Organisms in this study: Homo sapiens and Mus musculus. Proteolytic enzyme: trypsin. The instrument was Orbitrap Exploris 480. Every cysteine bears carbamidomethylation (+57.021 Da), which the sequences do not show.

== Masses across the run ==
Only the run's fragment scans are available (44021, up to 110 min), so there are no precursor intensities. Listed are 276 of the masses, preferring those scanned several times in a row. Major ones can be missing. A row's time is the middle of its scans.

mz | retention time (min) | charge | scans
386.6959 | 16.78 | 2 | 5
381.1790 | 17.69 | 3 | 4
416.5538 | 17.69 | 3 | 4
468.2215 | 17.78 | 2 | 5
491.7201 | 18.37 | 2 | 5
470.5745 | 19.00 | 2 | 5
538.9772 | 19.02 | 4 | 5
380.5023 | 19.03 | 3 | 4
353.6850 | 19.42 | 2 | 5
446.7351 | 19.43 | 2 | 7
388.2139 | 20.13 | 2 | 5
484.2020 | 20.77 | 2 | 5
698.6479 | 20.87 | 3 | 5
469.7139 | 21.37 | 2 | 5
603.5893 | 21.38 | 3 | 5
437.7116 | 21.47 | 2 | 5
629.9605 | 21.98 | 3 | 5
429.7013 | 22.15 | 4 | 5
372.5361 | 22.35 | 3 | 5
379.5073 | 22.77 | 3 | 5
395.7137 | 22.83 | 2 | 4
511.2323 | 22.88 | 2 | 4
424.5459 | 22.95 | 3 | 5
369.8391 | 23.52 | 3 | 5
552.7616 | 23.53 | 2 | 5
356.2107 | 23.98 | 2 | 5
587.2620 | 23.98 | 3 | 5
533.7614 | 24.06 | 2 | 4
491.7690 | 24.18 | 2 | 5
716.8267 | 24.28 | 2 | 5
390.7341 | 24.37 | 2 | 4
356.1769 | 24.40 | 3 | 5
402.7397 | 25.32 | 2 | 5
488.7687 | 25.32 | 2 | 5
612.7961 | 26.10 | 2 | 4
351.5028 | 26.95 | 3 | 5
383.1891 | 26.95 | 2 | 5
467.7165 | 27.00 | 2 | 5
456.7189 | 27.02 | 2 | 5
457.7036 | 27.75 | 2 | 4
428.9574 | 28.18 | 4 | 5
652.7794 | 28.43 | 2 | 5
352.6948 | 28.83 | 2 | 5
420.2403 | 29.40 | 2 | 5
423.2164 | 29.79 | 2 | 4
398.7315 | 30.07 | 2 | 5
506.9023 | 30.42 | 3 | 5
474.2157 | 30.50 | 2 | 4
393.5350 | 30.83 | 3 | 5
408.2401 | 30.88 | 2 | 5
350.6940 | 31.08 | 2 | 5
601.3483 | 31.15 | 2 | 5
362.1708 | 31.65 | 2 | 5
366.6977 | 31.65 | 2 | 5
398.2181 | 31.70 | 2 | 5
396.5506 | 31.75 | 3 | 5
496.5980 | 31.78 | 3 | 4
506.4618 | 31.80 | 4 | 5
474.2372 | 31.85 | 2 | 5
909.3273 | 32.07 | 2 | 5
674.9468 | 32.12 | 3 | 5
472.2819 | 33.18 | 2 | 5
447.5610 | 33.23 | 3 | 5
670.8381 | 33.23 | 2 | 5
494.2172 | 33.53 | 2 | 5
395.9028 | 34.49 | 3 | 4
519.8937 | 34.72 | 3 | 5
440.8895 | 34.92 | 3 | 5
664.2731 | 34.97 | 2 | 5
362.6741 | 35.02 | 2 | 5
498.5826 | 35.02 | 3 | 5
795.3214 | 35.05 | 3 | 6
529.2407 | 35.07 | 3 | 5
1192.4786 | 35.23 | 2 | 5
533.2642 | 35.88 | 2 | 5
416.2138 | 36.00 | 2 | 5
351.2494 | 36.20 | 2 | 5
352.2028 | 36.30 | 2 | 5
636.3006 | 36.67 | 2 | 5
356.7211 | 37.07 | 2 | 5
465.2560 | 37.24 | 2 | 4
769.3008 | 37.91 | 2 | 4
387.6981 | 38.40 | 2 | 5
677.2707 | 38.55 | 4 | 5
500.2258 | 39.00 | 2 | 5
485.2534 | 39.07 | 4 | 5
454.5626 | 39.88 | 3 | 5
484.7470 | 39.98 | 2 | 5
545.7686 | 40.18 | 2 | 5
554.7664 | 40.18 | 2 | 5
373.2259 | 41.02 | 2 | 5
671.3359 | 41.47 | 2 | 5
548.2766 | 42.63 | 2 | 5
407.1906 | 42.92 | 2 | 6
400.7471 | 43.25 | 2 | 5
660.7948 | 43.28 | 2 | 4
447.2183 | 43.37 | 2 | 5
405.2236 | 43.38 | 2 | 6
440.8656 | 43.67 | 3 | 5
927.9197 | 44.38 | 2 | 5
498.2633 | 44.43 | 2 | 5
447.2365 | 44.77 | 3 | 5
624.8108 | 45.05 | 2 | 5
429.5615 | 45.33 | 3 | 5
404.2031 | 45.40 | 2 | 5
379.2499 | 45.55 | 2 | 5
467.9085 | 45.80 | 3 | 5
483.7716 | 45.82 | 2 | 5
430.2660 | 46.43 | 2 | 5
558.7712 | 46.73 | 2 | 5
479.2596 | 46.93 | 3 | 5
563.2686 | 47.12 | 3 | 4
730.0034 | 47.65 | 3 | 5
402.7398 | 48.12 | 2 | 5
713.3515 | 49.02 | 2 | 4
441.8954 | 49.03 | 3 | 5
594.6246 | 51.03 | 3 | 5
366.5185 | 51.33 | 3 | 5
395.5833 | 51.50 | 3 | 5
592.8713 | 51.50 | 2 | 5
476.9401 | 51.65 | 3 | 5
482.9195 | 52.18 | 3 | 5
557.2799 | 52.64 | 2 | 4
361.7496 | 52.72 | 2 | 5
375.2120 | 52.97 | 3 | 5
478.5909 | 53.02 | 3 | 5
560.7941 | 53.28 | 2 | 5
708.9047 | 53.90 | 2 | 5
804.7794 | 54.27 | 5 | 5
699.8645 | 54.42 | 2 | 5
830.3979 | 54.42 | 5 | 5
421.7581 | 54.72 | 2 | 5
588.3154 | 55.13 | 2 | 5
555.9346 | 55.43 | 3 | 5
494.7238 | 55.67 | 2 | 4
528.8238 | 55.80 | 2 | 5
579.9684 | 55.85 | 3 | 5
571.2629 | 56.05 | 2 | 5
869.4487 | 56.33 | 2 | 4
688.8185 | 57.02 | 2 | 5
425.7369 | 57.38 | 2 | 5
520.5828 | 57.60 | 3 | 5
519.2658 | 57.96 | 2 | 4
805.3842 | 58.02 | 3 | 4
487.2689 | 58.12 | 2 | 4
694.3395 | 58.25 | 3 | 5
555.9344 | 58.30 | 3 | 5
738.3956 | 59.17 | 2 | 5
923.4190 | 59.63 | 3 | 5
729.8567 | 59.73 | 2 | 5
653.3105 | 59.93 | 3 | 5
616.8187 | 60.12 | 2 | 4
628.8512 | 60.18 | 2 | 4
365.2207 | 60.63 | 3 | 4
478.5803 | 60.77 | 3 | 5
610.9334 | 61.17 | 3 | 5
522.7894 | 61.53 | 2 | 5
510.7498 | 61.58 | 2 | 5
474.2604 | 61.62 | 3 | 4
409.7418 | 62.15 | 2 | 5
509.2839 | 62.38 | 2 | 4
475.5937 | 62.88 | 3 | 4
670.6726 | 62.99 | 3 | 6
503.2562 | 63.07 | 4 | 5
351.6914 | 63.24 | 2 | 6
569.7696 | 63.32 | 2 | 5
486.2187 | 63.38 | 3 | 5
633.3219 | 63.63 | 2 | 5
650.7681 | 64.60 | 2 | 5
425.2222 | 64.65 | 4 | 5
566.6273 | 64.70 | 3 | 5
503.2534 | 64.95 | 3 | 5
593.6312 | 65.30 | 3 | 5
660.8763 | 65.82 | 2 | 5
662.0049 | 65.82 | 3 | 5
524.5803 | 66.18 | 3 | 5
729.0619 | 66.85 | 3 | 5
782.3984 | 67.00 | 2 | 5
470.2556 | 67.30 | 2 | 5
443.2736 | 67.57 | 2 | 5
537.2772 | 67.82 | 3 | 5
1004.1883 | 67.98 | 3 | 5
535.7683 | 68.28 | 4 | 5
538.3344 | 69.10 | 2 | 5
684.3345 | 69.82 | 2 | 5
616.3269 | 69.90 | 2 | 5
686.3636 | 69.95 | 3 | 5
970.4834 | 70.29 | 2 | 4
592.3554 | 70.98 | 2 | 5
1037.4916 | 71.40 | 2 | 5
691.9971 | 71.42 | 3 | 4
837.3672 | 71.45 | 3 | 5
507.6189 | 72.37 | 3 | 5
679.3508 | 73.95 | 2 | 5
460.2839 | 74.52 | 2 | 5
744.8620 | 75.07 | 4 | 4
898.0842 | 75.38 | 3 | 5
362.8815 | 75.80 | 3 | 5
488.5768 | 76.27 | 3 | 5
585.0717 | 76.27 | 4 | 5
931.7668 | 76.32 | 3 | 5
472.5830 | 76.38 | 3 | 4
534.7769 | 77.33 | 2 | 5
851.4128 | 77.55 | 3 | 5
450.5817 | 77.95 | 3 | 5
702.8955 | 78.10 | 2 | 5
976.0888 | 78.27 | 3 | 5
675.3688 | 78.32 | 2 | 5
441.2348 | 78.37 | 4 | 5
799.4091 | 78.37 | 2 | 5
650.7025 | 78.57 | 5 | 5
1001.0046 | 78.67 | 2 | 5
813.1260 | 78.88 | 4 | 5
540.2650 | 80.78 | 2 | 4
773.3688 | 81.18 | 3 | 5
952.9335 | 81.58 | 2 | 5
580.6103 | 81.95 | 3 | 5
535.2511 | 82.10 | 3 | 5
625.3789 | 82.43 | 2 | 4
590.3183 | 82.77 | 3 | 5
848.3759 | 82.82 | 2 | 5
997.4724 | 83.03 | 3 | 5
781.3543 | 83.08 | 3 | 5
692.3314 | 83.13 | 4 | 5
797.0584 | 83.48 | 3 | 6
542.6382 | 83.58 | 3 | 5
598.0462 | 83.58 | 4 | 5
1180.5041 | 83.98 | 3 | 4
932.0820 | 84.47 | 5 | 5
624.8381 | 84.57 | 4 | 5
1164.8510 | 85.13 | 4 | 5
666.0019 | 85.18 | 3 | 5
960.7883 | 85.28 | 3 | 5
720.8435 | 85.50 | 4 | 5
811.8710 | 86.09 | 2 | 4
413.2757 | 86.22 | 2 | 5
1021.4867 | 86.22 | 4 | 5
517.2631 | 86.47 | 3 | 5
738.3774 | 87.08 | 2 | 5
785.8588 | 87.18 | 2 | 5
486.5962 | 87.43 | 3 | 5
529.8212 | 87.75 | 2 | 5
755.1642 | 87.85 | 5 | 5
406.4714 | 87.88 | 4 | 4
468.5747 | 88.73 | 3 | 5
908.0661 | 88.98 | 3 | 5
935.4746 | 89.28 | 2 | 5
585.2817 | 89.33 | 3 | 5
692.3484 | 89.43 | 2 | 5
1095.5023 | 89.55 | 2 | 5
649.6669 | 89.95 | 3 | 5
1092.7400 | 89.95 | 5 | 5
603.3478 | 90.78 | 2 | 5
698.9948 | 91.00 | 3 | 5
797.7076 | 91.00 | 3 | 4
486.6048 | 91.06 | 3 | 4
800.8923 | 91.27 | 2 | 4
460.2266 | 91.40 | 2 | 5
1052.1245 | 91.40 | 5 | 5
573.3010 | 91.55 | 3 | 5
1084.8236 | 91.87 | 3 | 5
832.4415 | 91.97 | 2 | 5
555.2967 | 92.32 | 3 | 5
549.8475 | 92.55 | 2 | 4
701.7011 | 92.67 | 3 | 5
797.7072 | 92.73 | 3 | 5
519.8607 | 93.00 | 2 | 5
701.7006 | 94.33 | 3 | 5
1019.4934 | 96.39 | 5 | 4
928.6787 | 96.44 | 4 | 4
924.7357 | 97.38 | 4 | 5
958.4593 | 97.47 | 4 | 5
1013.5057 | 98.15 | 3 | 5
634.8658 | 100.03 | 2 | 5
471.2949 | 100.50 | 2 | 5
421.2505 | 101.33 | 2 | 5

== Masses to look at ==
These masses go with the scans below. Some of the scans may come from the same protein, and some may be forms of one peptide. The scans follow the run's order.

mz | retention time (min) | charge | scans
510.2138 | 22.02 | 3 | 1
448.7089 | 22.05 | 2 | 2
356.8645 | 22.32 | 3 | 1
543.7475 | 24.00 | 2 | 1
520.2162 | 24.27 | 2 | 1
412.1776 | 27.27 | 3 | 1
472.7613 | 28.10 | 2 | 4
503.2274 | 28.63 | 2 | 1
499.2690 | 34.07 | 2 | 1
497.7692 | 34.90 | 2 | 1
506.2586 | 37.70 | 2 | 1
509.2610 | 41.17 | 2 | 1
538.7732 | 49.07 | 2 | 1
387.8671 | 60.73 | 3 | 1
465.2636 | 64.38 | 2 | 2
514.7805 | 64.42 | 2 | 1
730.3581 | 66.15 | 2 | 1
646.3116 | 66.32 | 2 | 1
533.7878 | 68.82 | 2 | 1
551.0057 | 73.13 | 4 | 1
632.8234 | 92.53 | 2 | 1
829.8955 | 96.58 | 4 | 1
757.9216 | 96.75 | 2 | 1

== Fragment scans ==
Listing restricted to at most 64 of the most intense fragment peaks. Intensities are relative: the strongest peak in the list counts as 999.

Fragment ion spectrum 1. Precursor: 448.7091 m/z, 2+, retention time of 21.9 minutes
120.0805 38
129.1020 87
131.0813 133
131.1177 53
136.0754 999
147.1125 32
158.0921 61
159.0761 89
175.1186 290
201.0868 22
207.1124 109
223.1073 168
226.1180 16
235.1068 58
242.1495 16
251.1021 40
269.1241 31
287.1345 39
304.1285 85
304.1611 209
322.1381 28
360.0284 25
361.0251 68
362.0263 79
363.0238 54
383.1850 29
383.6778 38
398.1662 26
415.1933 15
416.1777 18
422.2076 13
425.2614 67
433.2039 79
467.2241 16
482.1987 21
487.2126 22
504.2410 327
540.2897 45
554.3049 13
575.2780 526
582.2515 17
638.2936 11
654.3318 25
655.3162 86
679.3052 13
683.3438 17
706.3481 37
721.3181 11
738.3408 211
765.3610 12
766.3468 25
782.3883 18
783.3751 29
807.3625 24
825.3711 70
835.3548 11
Marked peaks:
m/z 136.08: Y immonium
m/z 575.28: y5
m/z 504.24: y4
m/z 175.12: y1
m/z 738.34: y6
m/z 304.16: y2
m/z 223.11: internal SY-CO
m/z 131.08: a2
m/z 207.11: internal YA-CO
m/z 159.08: b2
m/z 304.13: b3-H2O
m/z 433.20: y3
m/z 825.37: y7
m/z 158.09: y1-NH3
m/z 235.11: internal YA
m/z 251.10: internal SY
m/z 287.13: y2-NH3
m/z 322.14: b3
m/z 807.36: y7-H2O
m/z 487.21: y4-NH3
m/z 201.09: internal AE
m/z 416.18: y3-NH3
m/z 415.19: y3-H2O
m/z 721.32: y6-NH3
Ranked matches:
1. ASYAAEER: 99%
From: Vacuolar protein sorting-associated protein 16 homolog (VPS16, Q9H269)
Probable co-eluting peptide: IQNDLHR/2 at m/z 448.24, with b2 242.15, y3 425.26, y4 540.29, y5 654.33, y6 782.39

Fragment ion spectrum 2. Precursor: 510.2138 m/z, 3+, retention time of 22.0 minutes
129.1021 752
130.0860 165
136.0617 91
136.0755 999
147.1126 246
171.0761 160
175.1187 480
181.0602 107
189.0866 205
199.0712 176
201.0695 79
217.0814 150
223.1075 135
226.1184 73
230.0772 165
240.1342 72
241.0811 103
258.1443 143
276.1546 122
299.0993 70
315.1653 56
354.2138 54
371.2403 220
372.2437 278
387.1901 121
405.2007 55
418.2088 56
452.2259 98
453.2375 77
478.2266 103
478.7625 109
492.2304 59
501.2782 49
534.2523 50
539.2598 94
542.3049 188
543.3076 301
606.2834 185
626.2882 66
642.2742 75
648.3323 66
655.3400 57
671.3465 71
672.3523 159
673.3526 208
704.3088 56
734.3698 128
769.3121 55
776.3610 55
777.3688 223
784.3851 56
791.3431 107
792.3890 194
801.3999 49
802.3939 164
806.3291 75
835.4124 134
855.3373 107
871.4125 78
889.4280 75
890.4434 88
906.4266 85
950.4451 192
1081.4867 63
Marked peaks:
m/z 129.10: y1-H2O
m/z 147.11: y1
m/z 950.45: y8
m/z 130.09: y1-NH3
m/z 258.14: y2-H2O
m/z 835.41: y7
m/z 734.37: y6
m/z 276.15: y2
m/z 387.19: y3-H2O
m/z 642.27: y11 2+
m/z 1081.49: y9
m/z 418.21: y7 2+
m/z 315.17: y5-H2O 2+
m/z 405.20: y3
Ranked matches:
1. MNDSMDTSNKEEK: 99%
From: Retinoblastoma-associated protein (RB1, P06400)

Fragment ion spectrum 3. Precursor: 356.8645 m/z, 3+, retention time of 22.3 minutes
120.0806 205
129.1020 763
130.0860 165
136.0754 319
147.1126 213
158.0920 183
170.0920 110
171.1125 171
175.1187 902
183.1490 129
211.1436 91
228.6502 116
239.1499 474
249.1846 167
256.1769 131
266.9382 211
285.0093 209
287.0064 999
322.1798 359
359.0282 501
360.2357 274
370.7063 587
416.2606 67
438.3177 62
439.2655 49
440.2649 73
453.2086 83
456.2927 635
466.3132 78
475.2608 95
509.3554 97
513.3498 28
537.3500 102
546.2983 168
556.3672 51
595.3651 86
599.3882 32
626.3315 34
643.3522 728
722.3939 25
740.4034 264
Marked peaks:
m/z 175.12: y1
m/z 643.35: y6
m/z 370.71: y7 2+
m/z 322.18: y6 2+
m/z 360.24: y3
m/z 740.40: y7
m/z 158.09: y1-NH3
m/z 171.11: b2
m/z 546.30: y5
m/z 475.26: y4
m/z 722.39: y7-H2O
Ranked matches:
1. LGGTPPADGKR: 99%
From: Zinc finger and BTB domain-containing protein 9 (ZBTB9, Q96C00)

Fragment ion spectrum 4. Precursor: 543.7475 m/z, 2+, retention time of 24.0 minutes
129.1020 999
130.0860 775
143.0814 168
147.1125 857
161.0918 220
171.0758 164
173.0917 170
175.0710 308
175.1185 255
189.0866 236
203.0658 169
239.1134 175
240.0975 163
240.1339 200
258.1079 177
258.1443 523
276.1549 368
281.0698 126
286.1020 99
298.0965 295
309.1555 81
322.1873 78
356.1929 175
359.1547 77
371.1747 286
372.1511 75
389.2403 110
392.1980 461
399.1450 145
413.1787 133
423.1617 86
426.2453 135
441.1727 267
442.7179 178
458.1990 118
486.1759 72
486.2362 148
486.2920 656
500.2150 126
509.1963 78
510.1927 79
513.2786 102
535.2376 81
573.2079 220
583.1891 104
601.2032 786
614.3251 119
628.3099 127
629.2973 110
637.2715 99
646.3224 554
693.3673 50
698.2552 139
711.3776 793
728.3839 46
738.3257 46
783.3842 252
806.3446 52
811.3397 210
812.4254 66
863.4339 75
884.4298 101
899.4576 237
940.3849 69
Marked peaks:
m/z 129.10: y1-H2O
m/z 147.11: y1
m/z 601.20: b5
m/z 130.09: y1-NH3
m/z 486.29: y4
m/z 646.32: y5
m/z 258.14: y2-H2O
m/z 392.20: y6 2+
m/z 276.15: y2
m/z 175.07: a2
m/z 298.10: internal HC
m/z 371.17: internal CPL
m/z 441.17: b4
m/z 783.38: y6
m/z 189.09: internal ST
m/z 161.09: internal ST-CO
m/z 573.21: a5
m/z 811.34: b7
m/z 442.72: y7 2+
m/z 239.11: internal TH
m/z 203.07: b2
m/z 171.08: internal ST-H2O
m/z 486.24: y8 2+
m/z 399.15: internal THC
m/z 698.26: b6
m/z 413.18: a4
m/z 628.31: y5-H2O
m/z 500.22: internal CPLE
m/z 389.24: y3
m/z 629.30: y5-NH3
m/z 583.19: b5-H2O
m/z 884.43: y7
m/z 286.10: b3-H2O
m/z 423.16: b4-H2O
m/z 535.24: precursor-NH3 2+
m/z 486.18: internal STHC
m/z 940.38: b8
Ranked matches:
1. DSTHCPLEK: 99%
From: Vacuolar protein sorting-associated protein 41 homolog (VPS41, P49754)

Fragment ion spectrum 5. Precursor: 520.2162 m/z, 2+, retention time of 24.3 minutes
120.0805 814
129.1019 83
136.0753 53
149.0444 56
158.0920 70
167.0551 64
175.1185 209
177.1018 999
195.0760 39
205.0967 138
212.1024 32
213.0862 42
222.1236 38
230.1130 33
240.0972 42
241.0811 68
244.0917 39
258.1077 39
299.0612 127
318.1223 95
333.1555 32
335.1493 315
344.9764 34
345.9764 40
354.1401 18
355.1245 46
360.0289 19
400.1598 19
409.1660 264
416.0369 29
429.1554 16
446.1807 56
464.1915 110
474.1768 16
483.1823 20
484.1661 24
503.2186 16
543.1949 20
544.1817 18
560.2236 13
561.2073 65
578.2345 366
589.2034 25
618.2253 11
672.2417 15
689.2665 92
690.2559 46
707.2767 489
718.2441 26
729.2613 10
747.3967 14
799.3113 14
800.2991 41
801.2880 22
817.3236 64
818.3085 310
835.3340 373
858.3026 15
Marked peaks:
m/z 177.10: a2
m/z 120.08: F immonium
m/z 707.28: y5
m/z 835.33: y6
m/z 578.23: y4
m/z 335.15: y2
m/z 818.31: y6-NH3
m/z 409.17: y6-H2O 2+
m/z 175.12: y1
m/z 205.10: b2
m/z 464.19: y3
m/z 318.12: y2-NH3
m/z 689.27: y5-H2O
m/z 158.09: y1-NH3
m/z 561.21: y4-NH3
m/z 817.32: y6-H2O
m/z 446.18: y3-H2O
m/z 690.26: y5-NH3
m/z 240.10: internal QE-H2O
m/z 258.11: internal QE
m/z 244.09: internal EN
m/z 230.11: internal QE-CO
m/z 333.16: b3
m/z 354.14: y5 2+
m/z 560.22: y4-H2O
Ranked matches:
1. GFQENECR: 99%
From: Vacuolar protein sorting-associated protein 41 homolog (VPS41, P49754)

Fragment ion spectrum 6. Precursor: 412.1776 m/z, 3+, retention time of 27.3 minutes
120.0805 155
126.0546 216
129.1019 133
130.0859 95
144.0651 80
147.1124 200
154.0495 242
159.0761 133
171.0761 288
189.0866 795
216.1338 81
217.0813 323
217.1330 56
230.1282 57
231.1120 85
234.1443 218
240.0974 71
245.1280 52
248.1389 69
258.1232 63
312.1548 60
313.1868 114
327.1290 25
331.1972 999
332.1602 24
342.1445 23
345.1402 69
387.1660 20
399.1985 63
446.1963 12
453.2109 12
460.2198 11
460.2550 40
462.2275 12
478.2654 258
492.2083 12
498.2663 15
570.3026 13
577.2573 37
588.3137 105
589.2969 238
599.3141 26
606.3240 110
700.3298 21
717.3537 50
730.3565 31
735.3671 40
Marked peaks:
m/z 147.11: y1
m/z 129.10: y1-H2O
m/z 159.08: a2
m/z 130.09: y1-NH3
m/z 240.10: b3-H2O
m/z 345.14: b4
m/z 399.20: y3
m/z 730.36: y6
m/z 599.31: y5
m/z 327.13: b4-H2O
m/z 498.27: y4
Ranked matches:
1. DAASCMTVHDK: 90%
From: Vacuolar protein sorting-associated protein 41 homolog (VPS41, P49754)
Probable co-eluting peptide: SEQFPSK/2 at m/z 411.70, with b2 217.08, y2 234.14, y3 331.20, y4 478.27, b4 492.21, y5 606.32, y6 735.37

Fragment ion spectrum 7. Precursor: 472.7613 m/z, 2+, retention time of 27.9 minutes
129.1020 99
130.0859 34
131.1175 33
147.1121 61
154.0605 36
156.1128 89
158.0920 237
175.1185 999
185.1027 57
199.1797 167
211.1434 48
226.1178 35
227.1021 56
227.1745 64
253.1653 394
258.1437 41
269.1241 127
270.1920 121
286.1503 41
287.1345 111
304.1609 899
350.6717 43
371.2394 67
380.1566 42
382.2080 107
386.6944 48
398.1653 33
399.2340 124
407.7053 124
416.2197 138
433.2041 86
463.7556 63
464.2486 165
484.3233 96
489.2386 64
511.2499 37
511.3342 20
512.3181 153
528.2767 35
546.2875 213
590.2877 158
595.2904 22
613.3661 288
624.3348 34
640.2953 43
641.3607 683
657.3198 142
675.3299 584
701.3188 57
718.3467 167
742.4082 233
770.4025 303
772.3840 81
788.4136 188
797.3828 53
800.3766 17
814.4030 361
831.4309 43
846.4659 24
Marked peaks:
m/z 175.12: y1
m/z 304.16: y2
m/z 641.36: b5
m/z 675.33: y5
m/z 253.17: b2-NH3
m/z 814.40: y6-NH3
m/z 770.40: b6
m/z 613.37: a5
m/z 158.09: y1-NH3
m/z 742.41: a6
m/z 546.29: y4
m/z 464.25: precursor-NH3 2+
m/z 512.32: b4
m/z 657.32: y5-H2O
m/z 416.22: y6 2+
m/z 407.71: y6-NH3 2+
m/z 399.23: b3
m/z 270.19: b2
m/z 287.13: y2-NH3
m/z 382.21: b3-NH3
m/z 484.32: a4
m/z 433.20: y3
m/z 371.24: a3
m/z 463.76: precursor-H2O 2+
m/z 831.43: y6
m/z 286.15: y2-H2O
m/z 528.28: y4-H2O
m/z 624.33: b5-NH3
Ranked matches:
1. IRELEER: 85%

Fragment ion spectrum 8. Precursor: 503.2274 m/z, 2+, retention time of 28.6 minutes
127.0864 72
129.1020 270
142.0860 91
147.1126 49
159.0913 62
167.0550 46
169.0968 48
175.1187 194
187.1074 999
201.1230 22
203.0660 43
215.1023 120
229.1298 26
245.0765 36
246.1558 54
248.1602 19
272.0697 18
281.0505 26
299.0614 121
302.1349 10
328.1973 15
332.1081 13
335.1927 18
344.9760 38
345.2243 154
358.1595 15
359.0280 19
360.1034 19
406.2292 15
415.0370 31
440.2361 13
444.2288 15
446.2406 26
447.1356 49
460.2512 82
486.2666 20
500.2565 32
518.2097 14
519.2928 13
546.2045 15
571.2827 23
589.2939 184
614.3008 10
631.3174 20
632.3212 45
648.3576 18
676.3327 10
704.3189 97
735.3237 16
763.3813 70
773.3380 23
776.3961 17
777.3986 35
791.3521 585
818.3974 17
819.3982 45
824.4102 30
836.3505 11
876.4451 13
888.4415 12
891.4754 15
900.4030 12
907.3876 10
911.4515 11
Marked peaks:
m/z 187.11: a2
m/z 791.35: y7
m/z 175.12: y1
m/z 589.29: y5
m/z 345.22: y3
m/z 215.10: b2
m/z 704.32: y6
m/z 460.25: y4
m/z 246.16: y2
m/z 447.14: internal SDED
m/z 203.07: internal SD
m/z 245.08: internal DE
m/z 229.13: y2-NH3
m/z 571.28: y5-H2O
m/z 773.34: y7-H2O
m/z 360.10: internal DED
m/z 546.20: b5
m/z 328.20: y3-NH3
m/z 518.21: a5
m/z 332.11: internal SDE
m/z 302.13: b3
Ranked matches:
1. DVSDEDVAR: 99%
From: Vacuolar protein sorting-associated protein 16 homolog (VPS16, Q9H269)

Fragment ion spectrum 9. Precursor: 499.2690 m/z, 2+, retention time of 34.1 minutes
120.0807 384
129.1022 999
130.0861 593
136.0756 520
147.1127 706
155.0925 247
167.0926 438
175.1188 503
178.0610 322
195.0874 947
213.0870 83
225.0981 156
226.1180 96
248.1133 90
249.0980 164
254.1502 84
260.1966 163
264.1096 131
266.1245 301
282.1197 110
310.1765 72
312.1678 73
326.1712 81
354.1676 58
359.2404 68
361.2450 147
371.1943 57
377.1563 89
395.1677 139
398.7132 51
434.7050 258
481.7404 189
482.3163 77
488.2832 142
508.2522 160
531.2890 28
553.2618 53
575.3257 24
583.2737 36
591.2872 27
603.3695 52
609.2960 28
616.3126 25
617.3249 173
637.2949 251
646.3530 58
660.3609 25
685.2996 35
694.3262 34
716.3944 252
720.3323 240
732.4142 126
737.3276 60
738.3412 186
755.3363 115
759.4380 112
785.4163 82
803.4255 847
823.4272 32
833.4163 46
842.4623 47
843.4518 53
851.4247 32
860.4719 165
Marked peaks:
m/z 129.10: y1-H2O
m/z 147.11: y1
m/z 130.09: y1-NH3
m/z 266.12: b2
m/z 637.29: b5
m/z 720.33: b6-H2O
m/z 738.34: b6
m/z 860.47: y7
m/z 249.10: b2-NH3
m/z 260.20: y2
m/z 508.25: b4
m/z 361.25: y3
m/z 395.17: b3
m/z 732.41: y6
m/z 248.11: b2-H2O
m/z 377.16: b3-H2O
m/z 371.19: internal QEL
m/z 843.45: y7-NH3
m/z 603.37: y5
m/z 842.46: y7-H2O
m/z 833.42: b7-H2O
m/z 851.42: b7
m/z 823.43: a7
m/z 609.30: a5
Ranked matches:
1. HQELETLK: 99%
From: Vacuolar protein sorting-associated protein 16 homolog (VPS16, Q9H269) (or a close relative)

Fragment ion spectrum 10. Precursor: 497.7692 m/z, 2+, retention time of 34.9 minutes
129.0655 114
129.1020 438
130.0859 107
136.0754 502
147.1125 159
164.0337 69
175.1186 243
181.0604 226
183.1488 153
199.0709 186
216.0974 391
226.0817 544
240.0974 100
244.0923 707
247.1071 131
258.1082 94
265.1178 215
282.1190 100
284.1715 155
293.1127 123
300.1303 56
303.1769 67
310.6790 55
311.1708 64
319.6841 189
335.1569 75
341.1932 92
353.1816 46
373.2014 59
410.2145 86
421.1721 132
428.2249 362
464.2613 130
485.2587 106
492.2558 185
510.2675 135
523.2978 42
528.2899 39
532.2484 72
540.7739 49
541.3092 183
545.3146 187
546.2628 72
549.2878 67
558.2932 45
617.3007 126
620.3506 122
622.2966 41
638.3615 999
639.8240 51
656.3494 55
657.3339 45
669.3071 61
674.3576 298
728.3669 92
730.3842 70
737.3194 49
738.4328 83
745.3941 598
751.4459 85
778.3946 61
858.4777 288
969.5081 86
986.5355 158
Marked peaks:
m/z 638.36: y6
m/z 244.09: b2
m/z 226.08: b2-H2O
m/z 129.10: y1-H2O
m/z 216.10: a2
m/z 428.22: y4
m/z 319.68: y6 2+
m/z 492.26: internal PISGH
m/z 541.31: y5
m/z 147.11: y1
m/z 284.17: y2
m/z 620.35: y6-H2O
m/z 130.09: y1-NH3
m/z 282.12: internal SGH
m/z 341.19: y3
m/z 410.21: y4-H2O
m/z 751.45: y7
m/z 311.17: y6-NH3 2+
m/z 310.68: y6-H2O 2+
m/z 523.30: y5-H2O
Ranked matches:
1. ENLPISGHK: 99%
From: Filaggrin (FLG, P20930), a common contaminant
Probable co-eluting peptide: SQYEQLAEQNRK/3 at m/z 498.58, with y4 545.31, y5 674.36, y6 745.39, y7 858.48, y8 986.54

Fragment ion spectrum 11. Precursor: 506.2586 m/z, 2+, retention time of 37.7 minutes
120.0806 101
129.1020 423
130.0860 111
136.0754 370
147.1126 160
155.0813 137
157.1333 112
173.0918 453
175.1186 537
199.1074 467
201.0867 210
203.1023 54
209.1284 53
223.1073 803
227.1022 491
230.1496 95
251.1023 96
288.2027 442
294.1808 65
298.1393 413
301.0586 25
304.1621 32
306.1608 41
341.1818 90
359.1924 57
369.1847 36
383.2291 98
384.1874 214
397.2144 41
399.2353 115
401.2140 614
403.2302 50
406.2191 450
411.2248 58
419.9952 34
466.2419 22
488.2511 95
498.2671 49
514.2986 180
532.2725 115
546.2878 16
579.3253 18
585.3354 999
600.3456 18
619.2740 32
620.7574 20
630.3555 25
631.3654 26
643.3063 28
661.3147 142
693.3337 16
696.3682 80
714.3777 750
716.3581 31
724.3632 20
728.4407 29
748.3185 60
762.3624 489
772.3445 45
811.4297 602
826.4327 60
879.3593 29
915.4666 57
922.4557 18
Marked peaks:
m/z 585.34: y5
m/z 714.38: y6
m/z 401.21: y3
m/z 811.43: y7
m/z 175.12: y1
m/z 227.10: internal EP
m/z 199.11: internal EP-CO
m/z 173.09: a2
m/z 406.22: y7 2+
m/z 298.14: b3
m/z 384.19: y3-NH3
m/z 201.09: b2
m/z 514.30: y4
m/z 696.37: y6-H2O
m/z 411.22: internal PEAI
m/z 397.21: y7-H2O 2+
m/z 304.16: y2
m/z 922.46: y8-H2O
Ranked matches:
1. AEPEAIPER: 99%
From: BLOC-2 complex member HPS3 (HPS3, Q969F9)

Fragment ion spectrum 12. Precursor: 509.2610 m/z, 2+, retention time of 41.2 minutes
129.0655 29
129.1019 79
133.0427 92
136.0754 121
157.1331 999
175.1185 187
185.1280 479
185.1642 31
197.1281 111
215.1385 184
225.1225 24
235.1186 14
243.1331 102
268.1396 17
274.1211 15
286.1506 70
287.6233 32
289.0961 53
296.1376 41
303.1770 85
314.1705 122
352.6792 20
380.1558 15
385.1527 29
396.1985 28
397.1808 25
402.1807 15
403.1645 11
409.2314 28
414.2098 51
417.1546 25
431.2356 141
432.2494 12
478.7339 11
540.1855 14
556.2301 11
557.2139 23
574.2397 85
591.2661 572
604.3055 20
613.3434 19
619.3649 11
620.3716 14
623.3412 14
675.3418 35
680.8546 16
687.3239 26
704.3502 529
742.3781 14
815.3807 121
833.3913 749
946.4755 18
Marked peaks:
m/z 157.13: a2
m/z 833.39: y6
m/z 591.27: y4
m/z 704.35: y5
m/z 185.13: b2
m/z 175.12: y1
m/z 215.14: internal LE-CO
m/z 431.24: y3
m/z 314.17: b3
m/z 815.38: y6-H2O
m/z 243.13: internal LE
m/z 133.04: C(cam) immonium
m/z 303.18: y2
m/z 574.24: y4-NH3
m/z 286.15: y2-NH3
m/z 289.10: internal CQ
m/z 414.21: y3-NH3
m/z 296.14: y4 2+
m/z 287.62: y4-NH3 2+
m/z 385.15: internal EIC-H2O
m/z 687.32: y5-NH3
m/z 417.15: internal CQQ
m/z 225.12: internal LE-H2O
m/z 352.68: y5 2+
m/z 946.48: y7
m/z 402.18: internal ICQ
m/z 274.12: internal IC
m/z 403.16: internal EIC
Ranked matches:
1. ALEICQQR: 95%
From: Vacuolar protein sorting-associated protein 41 homolog (VPS41, P49754)

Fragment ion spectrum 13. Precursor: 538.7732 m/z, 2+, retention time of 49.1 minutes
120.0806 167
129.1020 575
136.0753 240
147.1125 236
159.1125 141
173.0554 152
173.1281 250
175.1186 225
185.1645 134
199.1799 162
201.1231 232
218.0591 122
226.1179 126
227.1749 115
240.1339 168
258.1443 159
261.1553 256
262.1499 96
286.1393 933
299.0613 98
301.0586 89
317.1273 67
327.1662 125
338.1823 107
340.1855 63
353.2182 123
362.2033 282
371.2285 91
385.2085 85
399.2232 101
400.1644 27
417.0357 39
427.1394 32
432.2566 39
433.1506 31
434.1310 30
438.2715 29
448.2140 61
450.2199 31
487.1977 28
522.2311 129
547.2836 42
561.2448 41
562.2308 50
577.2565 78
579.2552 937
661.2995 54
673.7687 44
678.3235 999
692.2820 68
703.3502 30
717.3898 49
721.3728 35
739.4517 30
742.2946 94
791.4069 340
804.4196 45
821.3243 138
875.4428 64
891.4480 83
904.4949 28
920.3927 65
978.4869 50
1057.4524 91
Marked peaks:
m/z 678.32: y6
m/z 579.26: y5
m/z 286.14: b3
m/z 129.10: y1-H2O
m/z 791.41: y7
m/z 362.20: y3
m/z 261.16: y2
m/z 147.11: y1
m/z 199.18: internal LL-CO
m/z 258.14: a3
m/z 173.06: b2
m/z 522.23: y4
m/z 218.06: internal GC
m/z 227.17: internal LL
m/z 399.22: b4
m/z 371.23: a4
m/z 317.13: internal VGC
m/z 661.30: y6-NH3
m/z 562.23: y5-NH3
m/z 561.24: y5-H2O
m/z 433.15: internal GCTN
m/z 904.49: y8
Ranked matches:
1. GDLLVGCTNK: 99%
From: BLOC-2 complex member HPS3 (HPS3, Q969F9)

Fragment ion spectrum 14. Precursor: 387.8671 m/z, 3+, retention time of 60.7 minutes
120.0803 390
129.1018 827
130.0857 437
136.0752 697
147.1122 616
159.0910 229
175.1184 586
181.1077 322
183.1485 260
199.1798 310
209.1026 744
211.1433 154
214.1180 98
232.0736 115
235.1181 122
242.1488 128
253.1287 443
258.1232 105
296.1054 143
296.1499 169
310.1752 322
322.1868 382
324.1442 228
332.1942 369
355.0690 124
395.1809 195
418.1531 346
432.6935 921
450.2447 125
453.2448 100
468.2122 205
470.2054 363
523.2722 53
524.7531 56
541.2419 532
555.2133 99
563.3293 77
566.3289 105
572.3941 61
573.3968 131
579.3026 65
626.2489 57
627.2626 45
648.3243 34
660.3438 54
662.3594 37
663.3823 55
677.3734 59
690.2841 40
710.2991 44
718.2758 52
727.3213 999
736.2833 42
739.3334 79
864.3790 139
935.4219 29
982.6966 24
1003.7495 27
Marked peaks:
m/z 727.32: y5
m/z 432.69: y6 2+
m/z 129.10: y1-H2O
m/z 209.10: internal AH
m/z 136.08: Y immonium
m/z 147.11: y1
m/z 541.24: y4
m/z 130.09: y1-NH3
m/z 322.19: internal LAH
m/z 470.21: y3
m/z 418.15: internal WAC
m/z 310.18: y2
m/z 181.11: internal AH-CO
m/z 199.18: a2
m/z 159.09: W immonium
m/z 324.14: internal HW
m/z 468.21: y7 2+
m/z 395.18: internal AHW
m/z 296.15: internal HW-CO
m/z 864.38: y6
m/z 232.07: internal AC
m/z 258.12: internal WA
m/z 555.21: internal HWAC
m/z 524.75: y8 2+
m/z 710.30: y5-NH3
m/z 935.42: y7
Ranked matches:
1. ILAHWACYK: 99%
From: Vacuolar protein sorting-associated protein 16 homolog (VPS16, Q9H269)

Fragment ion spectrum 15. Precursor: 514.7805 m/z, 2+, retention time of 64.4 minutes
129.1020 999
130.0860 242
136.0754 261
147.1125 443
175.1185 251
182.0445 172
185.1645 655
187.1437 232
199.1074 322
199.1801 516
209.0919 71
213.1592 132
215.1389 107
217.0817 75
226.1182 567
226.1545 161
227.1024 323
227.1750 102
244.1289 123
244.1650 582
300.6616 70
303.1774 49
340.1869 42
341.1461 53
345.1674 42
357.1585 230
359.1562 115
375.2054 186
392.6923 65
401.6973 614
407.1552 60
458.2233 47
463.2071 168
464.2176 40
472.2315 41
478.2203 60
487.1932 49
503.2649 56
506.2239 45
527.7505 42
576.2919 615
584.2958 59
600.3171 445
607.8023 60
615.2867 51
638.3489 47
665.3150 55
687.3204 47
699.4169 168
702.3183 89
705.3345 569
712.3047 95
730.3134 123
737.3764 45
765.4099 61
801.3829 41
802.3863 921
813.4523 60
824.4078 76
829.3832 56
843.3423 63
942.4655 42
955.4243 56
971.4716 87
Marked peaks:
m/z 802.39: y6
m/z 576.29: y4
m/z 401.70: y6 2+
m/z 705.33: y5
m/z 199.18: a2
m/z 175.12: y1
m/z 463.21: y3
m/z 227.18: b2
m/z 392.69: y6-H2O 2+
m/z 303.18: y2
m/z 687.32: y5-H2O
m/z 340.19: internal LPE
Ranked matches:
1. LLPELCQR: 99%
From: BLOC-2 complex member HPS3 (HPS3, Q969F9)

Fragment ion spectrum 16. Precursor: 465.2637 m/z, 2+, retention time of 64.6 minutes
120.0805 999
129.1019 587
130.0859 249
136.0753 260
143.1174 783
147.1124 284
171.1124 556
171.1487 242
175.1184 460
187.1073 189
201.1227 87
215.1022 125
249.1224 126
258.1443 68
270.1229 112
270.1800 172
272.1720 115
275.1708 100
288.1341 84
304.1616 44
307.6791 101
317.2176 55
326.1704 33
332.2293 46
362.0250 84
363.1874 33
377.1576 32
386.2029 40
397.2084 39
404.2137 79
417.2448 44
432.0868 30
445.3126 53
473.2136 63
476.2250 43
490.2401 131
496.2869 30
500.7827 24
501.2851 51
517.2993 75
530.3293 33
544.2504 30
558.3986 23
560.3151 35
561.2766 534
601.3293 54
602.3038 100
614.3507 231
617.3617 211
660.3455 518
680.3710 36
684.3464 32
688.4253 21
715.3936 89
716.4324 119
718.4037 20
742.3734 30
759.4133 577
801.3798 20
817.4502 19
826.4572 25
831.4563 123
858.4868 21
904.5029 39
Marked peaks:
m/z 143.12: a2
m/z 759.41: y6
m/z 171.11: b2
m/z 561.28: y4
m/z 660.35: y5
m/z 175.12: y1
m/z 270.18: b3
m/z 490.24: y3
m/z 473.21: y3-NH3
m/z 304.16: y2
m/z 544.25: y4-NH3
m/z 858.49: y7
Ranked matches:
1. AVVVAWER: 99%
From: Vacuolar protein sorting-associated protein 16 homolog (VPS16, Q9H269)
Probable co-eluting peptide: VDVSLIER/2 at m/z 465.77, with b2 215.10, y3 417.24, y4 530.33, y5 617.36, y6 716.43, y7 831.46

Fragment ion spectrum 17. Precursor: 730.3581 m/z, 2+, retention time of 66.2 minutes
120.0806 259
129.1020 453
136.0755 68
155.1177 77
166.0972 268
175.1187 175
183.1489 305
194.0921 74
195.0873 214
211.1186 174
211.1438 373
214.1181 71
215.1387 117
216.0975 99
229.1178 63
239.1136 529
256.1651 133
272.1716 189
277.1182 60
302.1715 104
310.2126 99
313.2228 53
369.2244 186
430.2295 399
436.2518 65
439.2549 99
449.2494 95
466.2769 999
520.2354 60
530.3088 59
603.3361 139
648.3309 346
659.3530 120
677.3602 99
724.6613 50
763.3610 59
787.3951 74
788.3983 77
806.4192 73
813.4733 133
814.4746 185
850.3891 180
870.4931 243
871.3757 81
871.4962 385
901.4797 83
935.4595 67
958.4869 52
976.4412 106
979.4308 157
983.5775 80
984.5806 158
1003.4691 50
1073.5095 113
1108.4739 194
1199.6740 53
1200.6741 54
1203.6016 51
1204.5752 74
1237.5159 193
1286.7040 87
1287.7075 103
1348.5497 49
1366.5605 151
Marked peaks:
m/z 129.10: y1-H2O
m/z 430.23: y4
m/z 256.17: b3
m/z 1073.51: y10
m/z 958.49: y9
Ranked matches:
1. AALMDASQLEPGEK: 90%
From: BLOC-2 complex member HPS3 (HPS3, Q969F9)
Probable co-eluting peptide: HTPLVEFEEEESDKRESE/3 at m/z 730.66, with b2 239.11, b4 449.25, y4 520.24, y5 648.33, b6 677.36, y6 763.36, y7 850.39, y8 979.43, y9 1108.47, y10 1237.52, y11 1366.56

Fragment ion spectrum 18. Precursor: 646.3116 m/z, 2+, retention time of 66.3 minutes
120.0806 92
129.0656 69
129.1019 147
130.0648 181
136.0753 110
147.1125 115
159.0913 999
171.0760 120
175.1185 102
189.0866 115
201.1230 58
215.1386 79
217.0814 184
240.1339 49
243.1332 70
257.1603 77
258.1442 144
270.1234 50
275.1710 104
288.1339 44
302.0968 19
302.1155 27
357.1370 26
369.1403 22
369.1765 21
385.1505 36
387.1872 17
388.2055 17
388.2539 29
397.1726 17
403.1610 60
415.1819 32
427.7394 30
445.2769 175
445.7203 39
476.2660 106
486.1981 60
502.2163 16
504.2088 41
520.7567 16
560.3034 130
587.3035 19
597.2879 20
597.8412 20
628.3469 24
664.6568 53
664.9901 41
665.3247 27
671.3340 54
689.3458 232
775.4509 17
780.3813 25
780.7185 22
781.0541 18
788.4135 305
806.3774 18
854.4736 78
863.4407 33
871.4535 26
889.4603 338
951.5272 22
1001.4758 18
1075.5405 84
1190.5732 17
Marked peaks:
m/z 159.09: W immonium
m/z 889.46: y8
m/z 788.41: y7
m/z 689.35: y6
m/z 217.08: b2
m/z 445.28: y4
m/z 129.10: y1-H2O
m/z 258.14: y2-NH3
m/z 560.30: y5
m/z 147.11: y1
m/z 189.09: a2
m/z 275.17: y2
m/z 1075.54: y9
m/z 257.16: y2-H2O
m/z 486.20: b4-H2O
m/z 403.16: b3
m/z 201.12: internal TV
m/z 671.33: y6-H2O
m/z 270.12: internal WT-H2O
m/z 288.13: internal WT
m/z 504.21: b4
m/z 385.15: b3-H2O
m/z 415.18: internal EDGL
m/z 388.25: y3
m/z 302.12: internal DW
m/z 871.45: y8-H2O
m/z 302.10: internal EDG
m/z 1190.57: y10
Ranked matches:
1. TDWTVEDGLQK: 99%
From: BLOC-2 complex member HPS3 (HPS3, Q969F9)

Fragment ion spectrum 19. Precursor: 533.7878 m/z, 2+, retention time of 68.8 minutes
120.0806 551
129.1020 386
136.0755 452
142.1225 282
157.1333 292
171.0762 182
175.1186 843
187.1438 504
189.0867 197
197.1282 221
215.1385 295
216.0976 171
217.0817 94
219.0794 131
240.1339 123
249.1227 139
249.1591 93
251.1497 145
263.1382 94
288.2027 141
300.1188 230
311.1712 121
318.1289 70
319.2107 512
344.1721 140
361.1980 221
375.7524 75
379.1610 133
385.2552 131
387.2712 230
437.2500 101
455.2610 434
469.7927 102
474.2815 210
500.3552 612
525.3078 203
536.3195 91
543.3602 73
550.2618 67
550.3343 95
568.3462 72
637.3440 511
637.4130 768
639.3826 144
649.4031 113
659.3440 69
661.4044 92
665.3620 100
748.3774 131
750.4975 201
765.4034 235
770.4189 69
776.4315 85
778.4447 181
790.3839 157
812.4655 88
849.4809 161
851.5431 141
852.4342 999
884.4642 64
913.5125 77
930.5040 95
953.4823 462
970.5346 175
Marked peaks:
m/z 852.43: y6
m/z 175.12: y1
m/z 637.34: y4
m/z 187.14: a2
m/z 953.48: y7
m/z 136.08: Y immonium
m/z 215.14: b2
m/z 765.40: y5
m/z 197.13: b2-H2O
m/z 361.20: y2
m/z 474.28: y3
m/z 344.17: y2-NH3
m/z 379.16: internal SQY
m/z 748.38: y5-NH3
Ranked matches:
1. LTSQYIWR: 99%
From: BLOC-2 complex member HPS3 (HPS3, Q969F9)

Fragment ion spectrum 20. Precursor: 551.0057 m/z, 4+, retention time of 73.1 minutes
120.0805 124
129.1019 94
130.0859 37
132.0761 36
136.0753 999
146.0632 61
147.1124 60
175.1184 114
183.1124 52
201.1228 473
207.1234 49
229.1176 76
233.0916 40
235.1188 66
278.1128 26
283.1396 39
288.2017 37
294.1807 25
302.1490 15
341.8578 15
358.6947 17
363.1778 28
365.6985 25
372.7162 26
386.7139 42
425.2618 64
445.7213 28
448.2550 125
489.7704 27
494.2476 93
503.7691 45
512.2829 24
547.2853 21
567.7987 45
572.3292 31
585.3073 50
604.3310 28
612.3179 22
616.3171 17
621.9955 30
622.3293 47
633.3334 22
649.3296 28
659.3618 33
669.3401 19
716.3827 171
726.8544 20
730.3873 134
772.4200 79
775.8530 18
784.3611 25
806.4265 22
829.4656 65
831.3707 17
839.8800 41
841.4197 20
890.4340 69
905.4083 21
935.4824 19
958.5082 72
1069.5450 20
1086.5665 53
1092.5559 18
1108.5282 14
Marked peaks:
m/z 136.08: Y immonium
m/z 201.12: a2
m/z 716.38: y6
m/z 120.08: F immonium
m/z 175.12: y1
m/z 229.12: b2
m/z 958.51: y8
m/z 829.47: y7
m/z 425.26: y3
m/z 1086.57: y9
m/z 839.88: y14-NH3 2+
m/z 288.20: y2
m/z 659.36: y5
m/z 572.33: y4
m/z 278.11: internal YN
m/z 784.36: y13 2+
m/z 612.32: y10 2+
m/z 905.41: y15 2+
m/z 726.85: y12 2+
m/z 1069.55: y9-NH3
m/z 669.34: y11 2+
m/z 775.85: y13-NH3 2+
m/z 358.69: y6 2+
Ranked matches:
1. DLYNQDDNHQELGSFHIR: 99%
From: Vacuolar protein sorting-associated protein 16 homolog (VPS16, Q9H269)

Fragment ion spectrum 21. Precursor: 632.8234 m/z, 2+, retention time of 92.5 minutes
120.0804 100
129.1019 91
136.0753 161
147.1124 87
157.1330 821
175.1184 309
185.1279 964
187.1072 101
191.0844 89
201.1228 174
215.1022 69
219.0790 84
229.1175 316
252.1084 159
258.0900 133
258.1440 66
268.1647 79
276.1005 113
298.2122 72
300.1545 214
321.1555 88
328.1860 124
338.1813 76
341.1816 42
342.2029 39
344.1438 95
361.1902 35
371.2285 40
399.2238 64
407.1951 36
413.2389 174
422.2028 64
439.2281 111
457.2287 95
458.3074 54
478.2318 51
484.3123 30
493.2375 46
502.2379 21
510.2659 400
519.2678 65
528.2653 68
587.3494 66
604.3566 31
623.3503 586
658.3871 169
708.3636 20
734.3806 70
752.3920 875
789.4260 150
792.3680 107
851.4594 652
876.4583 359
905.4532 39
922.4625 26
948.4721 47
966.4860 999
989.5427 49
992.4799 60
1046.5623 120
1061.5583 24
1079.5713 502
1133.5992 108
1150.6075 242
Marked peaks:
m/z 876.46: y8
m/z 175.12: y1
m/z 658.39: y6
m/z 789.43: y7
m/z 258.09: b3-H2O
m/z 1046.56: y10
m/z 276.10: b3
m/z 1133.60: y11
m/z 191.08: a2
m/z 219.08: b2
m/z 587.35: y5
m/z 458.31: y4
m/z 989.54: y9
Ranked matches:
1. MSGLSMAEVLAR: 99%
From: BLOC-2 complex member HPS3 (HPS3, Q969F9)
Probable co-eluting peptide: LALDVEIATYR/2 at m/z 632.35, with b2 185.13, b3 298.21, y2 338.18, b4 413.24, y3 439.23, y4 510.27, y5 623.35, y6 752.39, y7 851.46, y8 966.49, y9 1079.57, y10 1150.61

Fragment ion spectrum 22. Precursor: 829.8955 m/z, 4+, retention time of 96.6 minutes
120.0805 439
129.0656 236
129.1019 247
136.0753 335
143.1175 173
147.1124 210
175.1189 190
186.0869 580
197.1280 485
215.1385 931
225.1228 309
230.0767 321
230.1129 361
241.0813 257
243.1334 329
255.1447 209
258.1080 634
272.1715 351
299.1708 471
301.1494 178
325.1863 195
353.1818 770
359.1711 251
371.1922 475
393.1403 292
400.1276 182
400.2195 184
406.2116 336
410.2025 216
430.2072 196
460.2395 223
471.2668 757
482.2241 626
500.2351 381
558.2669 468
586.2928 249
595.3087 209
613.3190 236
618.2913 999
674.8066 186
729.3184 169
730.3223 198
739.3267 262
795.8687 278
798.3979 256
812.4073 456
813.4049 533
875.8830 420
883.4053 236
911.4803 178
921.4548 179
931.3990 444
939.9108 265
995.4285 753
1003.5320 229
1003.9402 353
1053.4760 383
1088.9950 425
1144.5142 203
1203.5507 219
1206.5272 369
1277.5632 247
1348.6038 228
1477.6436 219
Marked peaks:
m/z 618.29: y5
m/z 215.14: a2
m/z 353.18: b3-H2O
m/z 995.43: y8-NH3
m/z 258.11: internal QE
m/z 482.22: b4-H2O
m/z 186.09: internal GQ
m/z 371.19: b3
m/z 299.17: internal LGQ
m/z 931.40: y16-NH3 2+
m/z 1089.00: y19 2+
m/z 875.88: y15 2+
m/z 1053.48: y18 2+
m/z 500.24: b4
m/z 1206.53: y10
m/z 230.11: internal TQ
m/z 1003.94: y17 2+
m/z 406.21: y3
m/z 243.13: b2
m/z 225.12: b2-H2O
m/z 795.87: y14 2+
m/z 939.91: y16 2+
m/z 739.33: y13 2+
m/z 798.40: b7
m/z 1277.56: y11
m/z 129.10: y1-H2O
m/z 883.41: y7
m/z 129.07: internal AG
m/z 613.32: b5
m/z 1348.60: y12
m/z 1203.55: y21 2+
m/z 1477.64: y13
m/z 147.11: y1
m/z 595.31: b5-H2O
m/z 1144.51: y20-NH3 2+
m/z 730.32: y13-H2O 2+
m/z 674.81: y12 2+
m/z 400.22: internal GQLT
m/z 911.48: b8
m/z 301.15: internal TQA
m/z 729.32: y6-NH3
Ranked matches:
1. EIQELGQLTQAVQQCIEAAGHEHQPDMQK: 99%
From: Vacuolar protein sorting-associated protein 16 homolog (VPS16, Q9H269)

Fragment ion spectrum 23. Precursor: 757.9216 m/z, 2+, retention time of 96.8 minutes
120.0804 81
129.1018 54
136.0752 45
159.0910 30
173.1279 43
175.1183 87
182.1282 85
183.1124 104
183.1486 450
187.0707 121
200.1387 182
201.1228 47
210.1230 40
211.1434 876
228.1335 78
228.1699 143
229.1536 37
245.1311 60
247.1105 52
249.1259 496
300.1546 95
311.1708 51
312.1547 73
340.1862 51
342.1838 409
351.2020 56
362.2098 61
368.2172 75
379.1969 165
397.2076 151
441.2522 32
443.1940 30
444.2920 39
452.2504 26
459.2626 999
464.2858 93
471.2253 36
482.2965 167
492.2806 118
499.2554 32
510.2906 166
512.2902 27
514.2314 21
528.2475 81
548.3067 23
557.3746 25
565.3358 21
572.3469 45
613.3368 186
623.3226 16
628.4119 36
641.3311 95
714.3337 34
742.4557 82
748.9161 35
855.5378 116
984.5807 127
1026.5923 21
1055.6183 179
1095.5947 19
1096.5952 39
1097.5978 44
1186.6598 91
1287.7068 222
Marked peaks:
m/z 1287.71: y12
m/z 200.14: a2
m/z 1055.62: y10
m/z 984.58: y9
m/z 855.54: y8
m/z 1186.66: y11
m/z 175.12: y1
m/z 742.46: y7
m/z 228.13: b2
m/z 312.15: b3-NH3
m/z 311.17: b3-H2O
m/z 210.12: b2-H2O
m/z 444.29: y4
m/z 628.41: y6
m/z 748.92: precursor-H2O 2+
m/z 443.19: b4-NH3
m/z 557.37: y5
m/z 514.23: b5-NH3
Ranked matches:
1. QVTMAELNAIIGVR: 99%
From: Transducin-like enhancer of split 1 (Tle1, Q5SQA3, Mus musculus)

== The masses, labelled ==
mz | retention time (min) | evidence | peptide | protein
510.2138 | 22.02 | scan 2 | MNDSMDTSNKEEK | RB1
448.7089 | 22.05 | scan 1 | ASYAAEER | VPS16
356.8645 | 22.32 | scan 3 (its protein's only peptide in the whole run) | LGGTPPADGKR | ZBTB9 (rests on one peptide)
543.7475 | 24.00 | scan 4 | DSTHCPLEK | VPS41
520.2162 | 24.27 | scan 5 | GFQENECR | VPS41
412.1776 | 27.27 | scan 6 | DAASCMTVHDK | VPS41
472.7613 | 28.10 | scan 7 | IRELEER | -
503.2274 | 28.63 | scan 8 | DVSDEDVAR | VPS16
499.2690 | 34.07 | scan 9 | HQELETLK | VPS16 (or a close relative)
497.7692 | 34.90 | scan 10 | ENLPISGHK | FLG, a contaminant
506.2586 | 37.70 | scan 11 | AEPEAIPER | HPS3
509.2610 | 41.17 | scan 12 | ALEICQQR | VPS41
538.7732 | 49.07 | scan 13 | GDLLVGCTNK | HPS3
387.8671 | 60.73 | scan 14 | ILAHWACYK | VPS16
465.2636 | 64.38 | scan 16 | AVVVAWER | VPS16
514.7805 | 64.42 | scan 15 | LLPELCQR | HPS3
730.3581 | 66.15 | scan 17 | AALMDASQLEPGEK | HPS3
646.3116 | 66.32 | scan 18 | TDWTVEDGLQK | HPS3
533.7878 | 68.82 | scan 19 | LTSQYIWR | HPS3
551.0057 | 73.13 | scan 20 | DLYNQDDNHQELGSFHIR | VPS16
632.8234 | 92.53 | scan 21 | MSGLSMAEVLAR | HPS3
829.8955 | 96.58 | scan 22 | EIQELGQLTQAVQQCIEAAGHEHQPDMQK | VPS16
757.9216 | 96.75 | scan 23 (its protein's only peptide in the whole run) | QVTMAELNAIIGVR | Tle1 (rests on one peptide)

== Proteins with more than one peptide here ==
- Scans 1, 8, 9, 14, 16, 20 and 22: 7 peptides of Vacuolar protein sorting-associated protein 16 homolog (VPS16, Q9H269). These scans cover residues 280-287, 369-397, 484-492, 497-505 and 610-643 of its 839 residues. 1 of the peptides could also come from a close relative.
- Scans 4, 5, 6 and 12: 4 peptides of Vacuolar protein sorting-associated protein 41 homolog (VPS41, P49754). These scans cover residues 46-56, 326-333 and 634-650 of its 854 residues.
- Scans 11, 13, 15, 17, 18, 19 and 21: 7 peptides of BLOC-2 complex member HPS3 (HPS3, Q969F9). These scans cover residues 146-155, 451-459, 531-544, 579-601, 802-809 and 939-946 of its 1004 residues.